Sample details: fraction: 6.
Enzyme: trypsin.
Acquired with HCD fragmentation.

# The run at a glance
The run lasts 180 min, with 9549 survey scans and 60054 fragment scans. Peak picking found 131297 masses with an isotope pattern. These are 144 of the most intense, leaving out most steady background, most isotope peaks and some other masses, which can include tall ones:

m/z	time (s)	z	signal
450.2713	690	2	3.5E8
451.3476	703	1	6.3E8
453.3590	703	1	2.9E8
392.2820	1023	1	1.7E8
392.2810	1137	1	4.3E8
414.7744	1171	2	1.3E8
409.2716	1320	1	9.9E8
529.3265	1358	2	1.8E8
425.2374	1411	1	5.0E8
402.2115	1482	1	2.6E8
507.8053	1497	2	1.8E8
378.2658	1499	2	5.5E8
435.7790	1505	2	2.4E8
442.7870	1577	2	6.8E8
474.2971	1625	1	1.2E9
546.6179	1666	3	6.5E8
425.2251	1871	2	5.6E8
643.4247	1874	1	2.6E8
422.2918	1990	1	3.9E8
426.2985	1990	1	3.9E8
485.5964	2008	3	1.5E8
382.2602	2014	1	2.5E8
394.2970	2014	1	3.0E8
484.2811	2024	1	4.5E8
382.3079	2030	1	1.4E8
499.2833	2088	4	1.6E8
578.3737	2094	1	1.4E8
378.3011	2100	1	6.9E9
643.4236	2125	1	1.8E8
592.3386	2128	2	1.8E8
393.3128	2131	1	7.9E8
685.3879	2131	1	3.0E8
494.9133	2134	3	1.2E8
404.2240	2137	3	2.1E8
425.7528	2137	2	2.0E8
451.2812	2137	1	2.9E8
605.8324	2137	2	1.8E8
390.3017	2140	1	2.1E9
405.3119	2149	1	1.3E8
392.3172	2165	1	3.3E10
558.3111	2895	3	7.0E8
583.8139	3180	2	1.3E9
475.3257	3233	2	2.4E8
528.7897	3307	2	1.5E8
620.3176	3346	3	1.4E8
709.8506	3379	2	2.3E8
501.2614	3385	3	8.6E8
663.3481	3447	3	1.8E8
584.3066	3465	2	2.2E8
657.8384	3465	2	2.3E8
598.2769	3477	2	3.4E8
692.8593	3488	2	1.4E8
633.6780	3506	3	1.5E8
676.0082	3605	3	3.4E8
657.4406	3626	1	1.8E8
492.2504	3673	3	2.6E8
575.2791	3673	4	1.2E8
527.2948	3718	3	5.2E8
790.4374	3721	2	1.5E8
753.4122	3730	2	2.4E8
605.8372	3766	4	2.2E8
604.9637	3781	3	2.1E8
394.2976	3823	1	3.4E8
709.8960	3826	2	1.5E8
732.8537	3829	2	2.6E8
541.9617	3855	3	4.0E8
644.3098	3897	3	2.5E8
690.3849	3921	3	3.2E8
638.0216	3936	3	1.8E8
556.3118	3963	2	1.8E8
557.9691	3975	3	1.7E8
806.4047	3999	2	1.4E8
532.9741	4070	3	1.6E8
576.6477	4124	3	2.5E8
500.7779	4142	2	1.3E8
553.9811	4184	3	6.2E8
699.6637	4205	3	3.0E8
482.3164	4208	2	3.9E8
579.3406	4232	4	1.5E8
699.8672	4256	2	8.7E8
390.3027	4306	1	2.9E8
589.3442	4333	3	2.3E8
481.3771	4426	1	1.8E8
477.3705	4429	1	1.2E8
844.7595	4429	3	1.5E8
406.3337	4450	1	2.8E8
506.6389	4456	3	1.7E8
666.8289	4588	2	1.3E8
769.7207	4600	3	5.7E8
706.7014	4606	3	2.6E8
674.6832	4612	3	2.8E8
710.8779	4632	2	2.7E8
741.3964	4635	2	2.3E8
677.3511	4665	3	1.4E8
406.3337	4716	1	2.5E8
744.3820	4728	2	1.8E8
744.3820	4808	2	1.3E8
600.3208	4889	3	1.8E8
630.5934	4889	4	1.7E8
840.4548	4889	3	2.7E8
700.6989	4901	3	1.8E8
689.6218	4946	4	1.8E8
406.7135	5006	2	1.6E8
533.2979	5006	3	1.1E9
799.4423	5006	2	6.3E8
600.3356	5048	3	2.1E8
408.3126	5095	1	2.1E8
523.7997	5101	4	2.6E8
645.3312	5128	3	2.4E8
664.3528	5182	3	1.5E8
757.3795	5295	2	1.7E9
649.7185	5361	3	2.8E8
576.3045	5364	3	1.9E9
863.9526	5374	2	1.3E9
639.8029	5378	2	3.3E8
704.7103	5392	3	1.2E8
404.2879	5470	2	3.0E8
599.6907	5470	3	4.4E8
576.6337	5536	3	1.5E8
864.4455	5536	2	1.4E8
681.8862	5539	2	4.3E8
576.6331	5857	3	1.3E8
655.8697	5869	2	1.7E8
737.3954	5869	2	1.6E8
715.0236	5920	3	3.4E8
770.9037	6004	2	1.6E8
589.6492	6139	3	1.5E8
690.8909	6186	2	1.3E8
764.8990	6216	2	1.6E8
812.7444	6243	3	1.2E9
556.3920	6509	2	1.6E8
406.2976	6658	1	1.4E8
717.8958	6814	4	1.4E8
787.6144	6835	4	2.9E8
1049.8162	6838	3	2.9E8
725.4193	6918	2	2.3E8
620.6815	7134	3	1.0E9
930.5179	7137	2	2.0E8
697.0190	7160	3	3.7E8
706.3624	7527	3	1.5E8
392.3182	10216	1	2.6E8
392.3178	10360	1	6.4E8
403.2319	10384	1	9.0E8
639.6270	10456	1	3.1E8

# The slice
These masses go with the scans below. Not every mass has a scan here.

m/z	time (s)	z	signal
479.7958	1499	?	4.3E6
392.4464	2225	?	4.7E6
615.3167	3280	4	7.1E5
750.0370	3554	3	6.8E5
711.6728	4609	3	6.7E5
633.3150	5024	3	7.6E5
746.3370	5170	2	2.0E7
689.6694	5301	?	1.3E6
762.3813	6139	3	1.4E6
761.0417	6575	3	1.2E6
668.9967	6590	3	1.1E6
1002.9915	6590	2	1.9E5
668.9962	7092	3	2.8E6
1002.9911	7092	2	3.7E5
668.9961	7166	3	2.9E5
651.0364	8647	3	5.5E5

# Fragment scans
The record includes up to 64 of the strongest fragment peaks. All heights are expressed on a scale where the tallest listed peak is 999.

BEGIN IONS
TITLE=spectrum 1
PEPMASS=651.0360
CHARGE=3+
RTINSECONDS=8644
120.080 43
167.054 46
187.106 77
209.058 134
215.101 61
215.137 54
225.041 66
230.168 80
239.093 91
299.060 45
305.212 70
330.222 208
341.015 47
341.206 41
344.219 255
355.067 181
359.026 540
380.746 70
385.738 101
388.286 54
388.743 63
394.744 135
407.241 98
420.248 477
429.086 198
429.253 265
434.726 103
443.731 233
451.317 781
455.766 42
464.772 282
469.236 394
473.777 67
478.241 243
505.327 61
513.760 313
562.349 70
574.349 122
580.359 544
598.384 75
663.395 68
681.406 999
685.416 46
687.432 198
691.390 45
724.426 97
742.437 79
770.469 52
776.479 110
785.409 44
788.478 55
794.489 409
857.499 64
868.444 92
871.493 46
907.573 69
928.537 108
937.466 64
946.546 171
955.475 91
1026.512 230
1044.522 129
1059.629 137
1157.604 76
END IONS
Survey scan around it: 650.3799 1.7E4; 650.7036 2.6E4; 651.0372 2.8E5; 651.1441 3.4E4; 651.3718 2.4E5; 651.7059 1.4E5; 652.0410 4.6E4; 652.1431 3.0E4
Candidates: {"[TMTpro]-SIS[Phospho]LTSALLTEK[TMTpro]": "65%", "[TMTpro]-SIS[Phospho]ITSALLTEK[TMTpro]": "30%"}
Explained peaks for the first candidate: 215.137 is internal-LT | 305.212 is intact tag | 341.206 is y3^2+ | 388.743 is y4-H2O^2+ | 451.317 is y1 | 505.327 is b2 | 562.349 is y2-H2O | 574.349 is b3-H3PO4 | 580.359 is y2 | 663.395 is y3-H2O | 681.406 is y3 | 687.432 is b4-H3PO4 | 776.479 is y4-H2O | 785.409 is b4 | 788.478 is b5-H3PO4 | 794.489 is y4 | 868.444 is b5-H2O | 907.573 is y5 | 946.546 is b7-H3PO4 | 955.475 is b6-H2O | 1026.512 is b7-H2O | 1044.522 is b7 | 1059.629 is b8-H3PO4 | 1157.604 is b8

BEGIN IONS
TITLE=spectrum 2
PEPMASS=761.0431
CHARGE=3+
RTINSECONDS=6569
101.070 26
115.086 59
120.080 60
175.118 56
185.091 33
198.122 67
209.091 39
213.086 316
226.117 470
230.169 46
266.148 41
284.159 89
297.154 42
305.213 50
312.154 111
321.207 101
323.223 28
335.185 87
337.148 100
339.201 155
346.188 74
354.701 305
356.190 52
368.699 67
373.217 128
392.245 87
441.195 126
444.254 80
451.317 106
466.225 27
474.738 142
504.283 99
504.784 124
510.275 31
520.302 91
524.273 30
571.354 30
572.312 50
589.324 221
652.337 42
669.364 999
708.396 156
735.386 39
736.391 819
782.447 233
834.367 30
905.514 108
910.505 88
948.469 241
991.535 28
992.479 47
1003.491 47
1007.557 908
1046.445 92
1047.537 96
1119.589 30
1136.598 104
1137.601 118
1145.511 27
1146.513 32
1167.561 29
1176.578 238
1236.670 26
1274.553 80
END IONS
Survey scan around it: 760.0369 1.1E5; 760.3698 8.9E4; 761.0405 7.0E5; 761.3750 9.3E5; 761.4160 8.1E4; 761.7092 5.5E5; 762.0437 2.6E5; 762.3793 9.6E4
Candidates: {"[TMTpro]-SQS[Phospho]FPDVEPQLPQAPTR": "99%"}
Explained peaks: 101.070 is imm. Q | 120.080 is imm. F | 175.118 is y1 | 185.091 is internal-PD-CO | 198.122 is internal-PQ-CO | 213.086 is internal-PD | 226.117 is internal-PQ | 297.154 is internal-PQA | 305.213 is intact tag | 312.154 is internal-PDV | 335.185 is y6^2+ | 339.201 is internal-PQL | 356.190 is y3-NH3 | 373.217 is y3 | 392.245 is b1 | 441.195 is internal-PDVE | 444.254 is y4 | 504.283 is y9^2+ | 504.784 is y9^2+ isotope | 520.302 is b2 | 572.312 is y5 | 589.324 is b3-H3PO4 | 652.337 is y6-NH3 | 669.364 is y6 | 736.391 is b4-H3PO4 | 782.447 is y7 | 834.367 is b4 | 910.505 is y8 | 948.469 is b6-H3PO4 | 1007.557 is y9 | 1046.445 is b6 | 1047.537 is b7-H3PO4 | 1136.598 is y10 | 1137.601 is y10 isotope | 1145.511 is b7 | 1146.513 is b7 isotope | 1176.578 is b8-H3PO4 | 1274.553 is b8

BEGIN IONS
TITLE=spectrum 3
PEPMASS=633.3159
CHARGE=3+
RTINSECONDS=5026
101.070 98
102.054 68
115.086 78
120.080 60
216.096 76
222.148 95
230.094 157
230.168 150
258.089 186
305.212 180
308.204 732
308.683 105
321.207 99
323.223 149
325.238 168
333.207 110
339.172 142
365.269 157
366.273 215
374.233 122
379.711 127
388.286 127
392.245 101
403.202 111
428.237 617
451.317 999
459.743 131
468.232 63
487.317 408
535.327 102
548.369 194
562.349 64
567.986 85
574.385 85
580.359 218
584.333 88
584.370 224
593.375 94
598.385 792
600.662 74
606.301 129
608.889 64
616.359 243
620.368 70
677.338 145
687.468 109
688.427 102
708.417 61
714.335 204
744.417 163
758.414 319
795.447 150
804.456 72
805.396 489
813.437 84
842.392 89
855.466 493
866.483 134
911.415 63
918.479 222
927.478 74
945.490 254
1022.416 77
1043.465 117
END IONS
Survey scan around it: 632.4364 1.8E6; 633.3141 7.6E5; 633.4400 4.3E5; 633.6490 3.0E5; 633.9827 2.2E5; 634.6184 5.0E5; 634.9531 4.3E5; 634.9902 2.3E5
Candidates: {"[TMTpro]-S[Phospho]IEQSNPC[Carbamidomethyl]FK[TMTpro]": "95%"}
Explained peaks: 101.070 is imm. Q | 102.054 is imm. E | 120.080 is imm. F | 216.096 is internal-QS | 230.094 is internal-PC[Carbamidomethyl]-CO | 258.089 is internal-PC[Carbamidomethyl] | 305.212 is intact tag | 379.711 is y3^2+ | 428.237 is y4^2+ | 451.317 is y1 | 487.317 is b2-H3PO4 | 598.385 is y2 | 616.359 is b3-H3PO4 | 714.335 is b3 | 744.417 is b4-H3PO4 | 758.414 is y3 | 842.392 is b4 | 855.466 is y4 | 911.415 is b5-H2O | 945.490 is b6-H3PO4 | 1043.465 is b6

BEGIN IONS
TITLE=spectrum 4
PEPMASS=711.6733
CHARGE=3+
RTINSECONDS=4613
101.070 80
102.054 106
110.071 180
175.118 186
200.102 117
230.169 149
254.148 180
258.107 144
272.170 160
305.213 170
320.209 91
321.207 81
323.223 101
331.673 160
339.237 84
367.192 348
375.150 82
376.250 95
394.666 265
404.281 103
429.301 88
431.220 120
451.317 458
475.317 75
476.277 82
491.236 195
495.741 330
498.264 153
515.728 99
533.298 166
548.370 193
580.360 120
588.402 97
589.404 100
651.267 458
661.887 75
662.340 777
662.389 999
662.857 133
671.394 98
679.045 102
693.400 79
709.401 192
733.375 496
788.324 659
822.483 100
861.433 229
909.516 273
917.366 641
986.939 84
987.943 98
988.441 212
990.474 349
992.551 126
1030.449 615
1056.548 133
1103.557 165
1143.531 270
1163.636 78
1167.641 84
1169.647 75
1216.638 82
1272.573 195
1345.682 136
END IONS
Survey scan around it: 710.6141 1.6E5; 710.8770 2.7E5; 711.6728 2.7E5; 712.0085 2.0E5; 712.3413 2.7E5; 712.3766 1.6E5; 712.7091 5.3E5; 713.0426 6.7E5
Candidates: {"[TMTpro]-GGGGEAQELLEHC[Carbamidomethyl]GVC[Carbamidomethyl]R": "99%"}
Explained peaks: 101.070 is imm. Q | 102.054 is imm. E | 110.071 is imm. H | 175.118 is y1 | 200.102 is internal-AQ | 258.107 is internal-QE | 305.213 is intact tag | 394.666 is y6^2+ | 476.277 is b3 | 491.236 is y4 | 515.728 is y8^2+ | 533.298 is b4 | 651.267 is y5 | 662.340 is b5 | 733.375 is b6 | 788.324 is y6 | 861.433 is b7 | 917.366 is y7 | 990.474 is b8 | 1030.449 is y8 | 1103.557 is b9 | 1143.531 is y9 | 1216.638 is b10 | 1272.573 is y10 | 1345.682 is b11

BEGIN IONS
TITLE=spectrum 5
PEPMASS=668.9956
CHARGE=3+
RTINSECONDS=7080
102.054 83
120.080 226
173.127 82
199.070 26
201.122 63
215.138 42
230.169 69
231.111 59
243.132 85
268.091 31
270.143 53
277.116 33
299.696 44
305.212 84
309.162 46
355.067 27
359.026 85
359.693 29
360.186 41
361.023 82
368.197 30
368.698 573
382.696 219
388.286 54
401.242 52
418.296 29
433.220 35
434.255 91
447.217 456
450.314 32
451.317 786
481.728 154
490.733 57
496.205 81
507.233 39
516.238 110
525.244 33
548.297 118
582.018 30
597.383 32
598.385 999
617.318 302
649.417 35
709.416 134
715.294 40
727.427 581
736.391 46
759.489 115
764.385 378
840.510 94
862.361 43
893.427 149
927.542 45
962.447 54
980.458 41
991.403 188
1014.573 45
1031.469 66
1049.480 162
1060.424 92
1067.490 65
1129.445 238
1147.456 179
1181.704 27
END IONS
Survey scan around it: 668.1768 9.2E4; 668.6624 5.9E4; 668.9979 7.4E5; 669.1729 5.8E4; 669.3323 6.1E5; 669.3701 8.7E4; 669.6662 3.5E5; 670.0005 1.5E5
Candidates: {"[TMTpro]-ENS[Phospho]FESSLEFK[TMTpro]": "99%"}
Explained peaks: 102.054 is imm. E | 120.080 is imm. F | 173.127 is internal-SL-CO | 201.122 is internal-SL | 215.138 is internal-LE-CO | 243.132 is internal-LE | 277.116 is internal-FE | 299.696 is y2^2+ | 305.212 is intact tag | 434.255 is b1 | 451.317 is y1 | 548.297 is b2 | 598.385 is y2 | 617.318 is b3-H3PO4 | 709.416 is y3-H2O | 715.294 is b3 | 727.427 is y3 | 764.385 is b4-H3PO4 | 840.510 is y4 | 862.361 is b4 | 893.427 is b5-H3PO4 | 927.542 is y5 | 980.458 is b6-H3PO4 | 991.403 is b5 | 1014.573 is y6 | 1060.424 is b6-H2O | 1067.490 is b7-H3PO4 | 1147.456 is b7-H2O

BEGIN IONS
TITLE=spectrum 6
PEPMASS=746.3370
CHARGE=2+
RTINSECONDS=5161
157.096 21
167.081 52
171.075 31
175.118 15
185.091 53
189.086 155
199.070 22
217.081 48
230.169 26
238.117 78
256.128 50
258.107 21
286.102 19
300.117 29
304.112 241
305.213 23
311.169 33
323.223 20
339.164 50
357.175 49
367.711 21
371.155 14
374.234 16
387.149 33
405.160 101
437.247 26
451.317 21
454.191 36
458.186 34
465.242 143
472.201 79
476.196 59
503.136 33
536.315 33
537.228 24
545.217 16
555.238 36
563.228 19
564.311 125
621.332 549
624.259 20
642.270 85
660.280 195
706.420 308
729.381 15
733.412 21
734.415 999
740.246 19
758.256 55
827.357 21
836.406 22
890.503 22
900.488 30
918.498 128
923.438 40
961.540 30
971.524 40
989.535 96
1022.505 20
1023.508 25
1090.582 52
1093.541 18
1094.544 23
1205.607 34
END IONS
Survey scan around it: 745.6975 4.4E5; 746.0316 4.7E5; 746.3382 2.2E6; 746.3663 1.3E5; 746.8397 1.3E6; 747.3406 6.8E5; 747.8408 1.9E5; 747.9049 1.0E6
Candidates: {"[TMTpro]-C[Carbamidomethyl]VGLPSATDTS[Phospho]": "75%", "[TMTpro]-C[Carbamidomethyl]VGLPSATDT[Phospho]S": "25%"}
Explained peaks for the first candidate: 157.096 is internal-VG | 167.081 is internal-PS-H2O | 185.091 is internal-PS | 189.086 is y2-H3PO4 | 199.070 is internal-TD-H2O | 217.081 is internal-TD | 238.117 is internal-PSA-H2O | 256.128 is internal-PSA | 304.112 is y3-H3PO4 | 305.213 is intact tag | 357.175 is internal-PSAT | 405.160 is y4-H3PO4 | 437.247 is a1 | 465.242 is b1 | 472.201 is internal-PSATD | 476.196 is y5-H3PO4 | 503.136 is y4 | 536.315 is a2 | 563.228 is y6-H3PO4 | 564.311 is b2 | 621.332 is b3 | 660.280 is y7-H3PO4 | 706.420 is a4 | 734.415 is b4 | 740.246 is y7-H2O | 758.256 is y7 | 890.503 is a6 | 900.488 is b6-H2O | 918.498 is b6 | 961.540 is a7 | 971.524 is b7-H2O | 989.535 is b7 | 1090.582 is b8 | 1205.607 is b9

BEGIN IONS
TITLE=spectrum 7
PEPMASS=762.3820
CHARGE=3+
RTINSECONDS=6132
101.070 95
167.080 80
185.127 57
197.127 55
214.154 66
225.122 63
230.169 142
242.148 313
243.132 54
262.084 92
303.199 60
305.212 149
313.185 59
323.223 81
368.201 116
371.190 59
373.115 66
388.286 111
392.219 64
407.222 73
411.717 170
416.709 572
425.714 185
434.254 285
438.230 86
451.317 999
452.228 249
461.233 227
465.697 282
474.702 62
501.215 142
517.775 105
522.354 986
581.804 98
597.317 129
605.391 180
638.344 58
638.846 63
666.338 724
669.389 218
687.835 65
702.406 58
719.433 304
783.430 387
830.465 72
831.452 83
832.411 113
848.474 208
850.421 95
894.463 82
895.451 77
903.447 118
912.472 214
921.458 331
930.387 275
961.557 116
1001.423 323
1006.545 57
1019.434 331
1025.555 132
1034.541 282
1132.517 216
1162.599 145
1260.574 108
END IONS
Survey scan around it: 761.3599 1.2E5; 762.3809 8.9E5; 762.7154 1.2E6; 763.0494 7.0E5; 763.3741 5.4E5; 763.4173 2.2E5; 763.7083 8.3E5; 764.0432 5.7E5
Candidates: {"[TMTpro]-EYS[Phospho]PSALQLENM[Oxidation]AK[TMTpro]": "99%"}
Explained peaks: 101.070 is imm. Q | 185.127 is internal-AL | 214.154 is internal-LQ-CO | 225.122 is internal-LE-H2O | 242.148 is internal-LQ | 243.132 is internal-LE | 262.084 is internal-NM[Oxidation] | 305.212 is intact tag | 313.185 is internal-ALQ | 371.190 is internal-QLE | 392.219 is y4^2+ | 434.254 is b1 | 451.317 is y1 | 522.354 is y2 | 597.317 is b2 | 605.391 is y3-CH4SO | 666.338 is b3-H3PO4 | 669.389 is y3 | 719.433 is y4-CH4SO | 783.430 is y4 | 848.474 is y5-CH4SO | 850.421 is b5-H3PO4 | 894.463 is y5-H2O | 895.451 is y5-NH3 | 912.472 is y5 | 921.458 is b6-H3PO4 | 930.387 is b5-H2O | 961.557 is y6-CH4SO | 1001.423 is b6-H2O | 1019.434 is b6 | 1025.555 is y6 | 1034.541 is b7-H3PO4 | 1132.517 is b7 | 1162.599 is b8-H3PO4 | 1260.574 is b8

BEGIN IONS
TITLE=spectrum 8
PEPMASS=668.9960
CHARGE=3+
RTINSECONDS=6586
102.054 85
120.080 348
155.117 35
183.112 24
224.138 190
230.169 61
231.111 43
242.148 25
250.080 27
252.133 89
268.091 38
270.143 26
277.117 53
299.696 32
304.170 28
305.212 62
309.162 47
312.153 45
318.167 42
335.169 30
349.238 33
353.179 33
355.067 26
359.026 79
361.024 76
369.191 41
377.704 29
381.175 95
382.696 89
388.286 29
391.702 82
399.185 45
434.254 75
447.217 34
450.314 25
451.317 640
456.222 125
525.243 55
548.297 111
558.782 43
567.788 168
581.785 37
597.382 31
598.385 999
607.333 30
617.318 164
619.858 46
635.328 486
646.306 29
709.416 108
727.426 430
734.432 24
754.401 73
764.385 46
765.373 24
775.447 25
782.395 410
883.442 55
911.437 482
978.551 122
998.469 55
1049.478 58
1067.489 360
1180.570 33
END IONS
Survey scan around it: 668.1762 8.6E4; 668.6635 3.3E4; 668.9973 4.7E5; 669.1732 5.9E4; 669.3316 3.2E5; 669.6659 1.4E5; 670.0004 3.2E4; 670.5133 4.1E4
Same precursor as scan 5, but 8 min earlier. A modification may sit on another residue here, which would move the fragments between the two sites. The peaks in common include that scan's b1, b2, y1, y2, y2^2+ and y3.
Candidates: {"[TMTpro]-ENSFESS[Phospho]LEFK[TMTpro]": "95%"}
Explained peaks: 102.054 is imm. E | 120.080 is imm. F | 277.117 is internal-FE | 299.696 is y2^2+ | 305.212 is intact tag | 434.254 is b1 | 451.317 is y1 | 548.297 is b2 | 598.385 is y2 | 607.333 is a3 | 617.318 is b3-H2O | 635.328 is b3 | 709.416 is y3-H2O | 727.426 is y3 | 754.401 is a4 | 764.385 is b4-H2O | 765.373 is b4-NH3 | 782.395 is b4 | 883.442 is a5 | 911.437 is b5 | 998.469 is b6 | 1067.489 is b7-H3PO4 | 1180.570 is b8-H3PO4

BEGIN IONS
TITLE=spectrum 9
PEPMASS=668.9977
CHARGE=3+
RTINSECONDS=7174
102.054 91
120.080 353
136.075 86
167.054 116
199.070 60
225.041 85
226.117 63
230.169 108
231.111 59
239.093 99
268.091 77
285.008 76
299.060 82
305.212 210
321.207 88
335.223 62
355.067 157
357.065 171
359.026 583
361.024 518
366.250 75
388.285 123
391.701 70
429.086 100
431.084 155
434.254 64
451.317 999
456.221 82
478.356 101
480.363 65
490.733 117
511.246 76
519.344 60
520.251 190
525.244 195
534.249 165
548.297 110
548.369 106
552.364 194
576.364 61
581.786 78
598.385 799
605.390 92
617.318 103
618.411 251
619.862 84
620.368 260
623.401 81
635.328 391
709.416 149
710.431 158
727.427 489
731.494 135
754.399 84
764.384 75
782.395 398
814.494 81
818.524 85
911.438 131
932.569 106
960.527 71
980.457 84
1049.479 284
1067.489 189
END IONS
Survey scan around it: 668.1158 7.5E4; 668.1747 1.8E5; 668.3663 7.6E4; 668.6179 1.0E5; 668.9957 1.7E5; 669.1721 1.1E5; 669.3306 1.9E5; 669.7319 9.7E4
The same precursor as scan 8, but 10 min later. A modification may sit on another residue here, which would move the fragments between the two sites. Recurring here: that scan's b1, b2, b3, b4, b5, y1, y2 and y3.
Candidates: {"[TMTpro]-ENSFES[Phospho]SLEFK[TMTpro]": "85%", "[TMTpro]-ENSFESS[Phospho]LEFK[TMTpro]": "15%"}
Explained peaks for the first candidate: 102.054 is imm. E | 120.080 is imm. F | 305.212 is intact tag | 434.254 is b1 | 451.317 is y1 | 548.297 is b2 | 598.385 is y2 | 617.318 is b3-H2O | 635.328 is b3 | 709.416 is y3-H2O | 727.427 is y3 | 754.399 is a4 | 764.384 is b4-H2O | 782.395 is b4 | 911.438 is b5 | 980.457 is b6-H3PO4 | 1067.489 is b7-H3PO4

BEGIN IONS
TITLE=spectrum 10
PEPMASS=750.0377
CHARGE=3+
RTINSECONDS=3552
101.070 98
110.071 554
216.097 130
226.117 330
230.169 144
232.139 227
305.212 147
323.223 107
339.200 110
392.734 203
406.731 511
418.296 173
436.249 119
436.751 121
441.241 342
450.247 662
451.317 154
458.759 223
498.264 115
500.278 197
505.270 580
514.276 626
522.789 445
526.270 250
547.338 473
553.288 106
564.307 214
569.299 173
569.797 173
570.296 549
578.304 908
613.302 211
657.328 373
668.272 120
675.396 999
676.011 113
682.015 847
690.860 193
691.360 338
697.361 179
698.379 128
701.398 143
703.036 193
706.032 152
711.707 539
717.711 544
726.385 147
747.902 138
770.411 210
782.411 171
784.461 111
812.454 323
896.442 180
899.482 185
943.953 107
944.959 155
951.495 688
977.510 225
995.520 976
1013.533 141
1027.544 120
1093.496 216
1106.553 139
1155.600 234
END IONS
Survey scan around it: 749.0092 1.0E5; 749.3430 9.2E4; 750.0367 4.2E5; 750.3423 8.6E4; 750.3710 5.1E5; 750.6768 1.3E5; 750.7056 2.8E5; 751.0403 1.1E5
Candidates: {"[TMTpro]-LEQHSQQPQLSPATS[Phospho]GR": "85%", "[TMTpro]-LEQHSQQPQLSPAT[Phospho]SGR": "10%"}
Explained peaks for the first candidate: 101.070 is imm. Q | 110.071 is imm. H | 216.097 is internal-SQ | 226.117 is internal-QP | 232.139 is y2 | 305.212 is intact tag | 339.200 is internal-PQL | 406.731 is b4^2+ | 418.296 is b1 | 441.241 is b5-H2O^2+ | 450.247 is b5^2+ | 498.264 is y10-H3PO4^2+ | 505.270 is b6-H2O^2+ | 514.276 is b6^2+ | 547.338 is b2 | 569.299 is b7-H2O^2+ | 569.797 is b7-NH3^2+ | 570.296 is y6-H3PO4 | 578.304 is b7^2+ | 657.328 is y7-H3PO4 | 668.272 is y6 | 675.396 is b3 | 690.860 is b9^2+ | 770.411 is y8-H3PO4 | 782.411 is b11-NH3^2+ | 784.461 is a4 | 812.454 is b4 | 899.482 is b5 | 995.520 is y10-H3PO4 | 1027.544 is b6 | 1093.496 is y10 | 1155.600 is b7

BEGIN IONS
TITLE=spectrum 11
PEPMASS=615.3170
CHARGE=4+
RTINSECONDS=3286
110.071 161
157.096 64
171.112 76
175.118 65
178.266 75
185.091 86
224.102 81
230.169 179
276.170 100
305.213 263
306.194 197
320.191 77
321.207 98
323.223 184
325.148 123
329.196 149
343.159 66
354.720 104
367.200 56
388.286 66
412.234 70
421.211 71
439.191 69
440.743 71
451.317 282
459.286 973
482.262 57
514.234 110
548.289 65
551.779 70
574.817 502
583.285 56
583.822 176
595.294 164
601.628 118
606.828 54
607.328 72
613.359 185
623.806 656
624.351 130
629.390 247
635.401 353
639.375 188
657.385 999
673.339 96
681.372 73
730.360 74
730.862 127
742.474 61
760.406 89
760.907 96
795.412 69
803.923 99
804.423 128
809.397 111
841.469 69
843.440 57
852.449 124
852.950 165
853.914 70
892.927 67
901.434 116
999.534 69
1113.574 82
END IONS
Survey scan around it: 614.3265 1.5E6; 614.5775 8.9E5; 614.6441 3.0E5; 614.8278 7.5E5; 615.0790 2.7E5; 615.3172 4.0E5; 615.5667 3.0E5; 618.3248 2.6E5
Candidates: {"[TMTpro]-PGPTPSGTNVGSSGRS[Phospho]PSK[TMTpro]": "85%", "[TMTpro]-PGPTPSGTNVGSS[Phospho]GRSPSK[TMTpro]": "10%"}
Explained peaks for the first candidate: 157.096 is internal-VG | 185.091 is internal-PS | 305.213 is intact tag | 343.159 is internal-TPSG | 451.317 is y1 | 459.286 is b2 | 551.779 is y7^2+ | 574.817 is y9-H3PO4^2+ | 595.294 is y8^2+ | 623.806 is y9^2+ | 624.351 is y10-H3PO4^2+ | 629.390 is a4 | 635.401 is y3 | 639.375 is b4-H2O | 657.385 is b4 | 673.339 is y10^2+ | 681.372 is y11-H3PO4^2+ | 730.360 is y11^2+ | 730.862 is y11^2+ isotope | 760.406 is y13-H3PO4^2+ | 760.907 is y13-H3PO4^2+ isotope | 803.923 is y14-H3PO4^2+ | 804.423 is y14-H3PO4^2+ isotope | 809.397 is y13^2+ | 841.469 is b6 | 852.449 is y15-H3PO4^2+ | 852.950 is y15-H3PO4^2+ isotope | 892.927 is y15-NH3^2+ | 901.434 is y15^2+ | 999.534 is b8 | 1113.574 is b9

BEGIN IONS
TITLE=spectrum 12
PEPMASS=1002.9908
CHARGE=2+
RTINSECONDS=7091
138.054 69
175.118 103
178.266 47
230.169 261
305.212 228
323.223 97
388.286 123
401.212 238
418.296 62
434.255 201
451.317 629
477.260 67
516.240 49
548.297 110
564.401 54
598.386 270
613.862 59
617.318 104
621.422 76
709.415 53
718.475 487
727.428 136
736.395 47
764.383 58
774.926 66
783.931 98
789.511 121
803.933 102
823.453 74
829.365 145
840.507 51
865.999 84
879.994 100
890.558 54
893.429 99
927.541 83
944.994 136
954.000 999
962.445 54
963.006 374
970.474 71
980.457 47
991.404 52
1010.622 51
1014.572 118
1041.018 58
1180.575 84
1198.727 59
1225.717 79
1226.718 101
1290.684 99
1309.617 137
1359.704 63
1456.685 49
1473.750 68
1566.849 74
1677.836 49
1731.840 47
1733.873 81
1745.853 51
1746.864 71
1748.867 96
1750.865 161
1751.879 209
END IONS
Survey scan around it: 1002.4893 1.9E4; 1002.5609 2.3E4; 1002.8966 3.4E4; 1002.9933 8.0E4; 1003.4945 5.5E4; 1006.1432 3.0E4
Same neutral mass as scan 8, in a different charge state, but 8 min later. A modification may sit on another residue here, which would move the fragments between the two sites. Recurring here: scan 8's b1, b2, y1, y2 and y3.
Candidates: {"[TMTpro]-ENS[Phospho]FESSLEFK[TMTpro]": "99%"}
Explained peaks: 305.212 is intact tag | 434.255 is b1 | 451.317 is y1 | 548.297 is b2 | 598.386 is y2 | 617.318 is b3-H3PO4 | 709.415 is y3-H2O | 727.428 is y3 | 764.383 is b4-H3PO4 | 840.507 is y4 | 893.429 is b5-H3PO4 | 927.541 is y5 | 954.000 is p-H3PO4^2+ | 980.457 is b6-H3PO4 | 991.404 is b5 | 1014.572 is y6 | 1180.575 is b8-H3PO4 | 1290.684 is y8 | 1309.617 is b9-H3PO4 | 1359.704 is y9-H3PO4 | 1456.685 is b10-H3PO4 | 1473.750 is y10-H3PO4

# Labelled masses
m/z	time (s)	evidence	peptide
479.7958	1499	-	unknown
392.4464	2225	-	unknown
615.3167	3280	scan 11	[TMTpro]-PGPTPSGTNVGSSGRS[Phospho]PSK[TMTpro] (site uncertain)
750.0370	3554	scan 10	[TMTpro]-LEQHSQQPQLSPATS[Phospho]GR (site uncertain)
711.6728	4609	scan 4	[TMTpro]-GGGGEAQELLEHC[Carbamidomethyl]GVC[Carbamidomethyl]R
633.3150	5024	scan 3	[TMTpro]-S[Phospho]IEQSNPC[Carbamidomethyl]FK[TMTpro]
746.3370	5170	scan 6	[TMTpro]-C[Carbamidomethyl]VGLPSATDTS[Phospho] (site uncertain)
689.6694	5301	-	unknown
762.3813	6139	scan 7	[TMTpro]-EYS[Phospho]PSALQLENM[Oxidation]AK[TMTpro]
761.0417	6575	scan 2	[TMTpro]-SQS[Phospho]FPDVEPQLPQAPTR
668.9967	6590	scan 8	[TMTpro]-ENSFESS[Phospho]LEFK[TMTpro]
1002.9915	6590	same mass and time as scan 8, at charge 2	[TMTpro]-ENSFESS[Phospho]LEFK[TMTpro]
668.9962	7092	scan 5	[TMTpro]-ENS[Phospho]FESSLEFK[TMTpro]
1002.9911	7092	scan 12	[TMTpro]-ENS[Phospho]FESSLEFK[TMTpro]
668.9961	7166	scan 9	[TMTpro]-ENSFES[Phospho]SLEFK[TMTpro] (site uncertain)
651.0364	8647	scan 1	[TMTpro]-SIS[Phospho]LTSALLTEK[TMTpro] (I or L uncertain)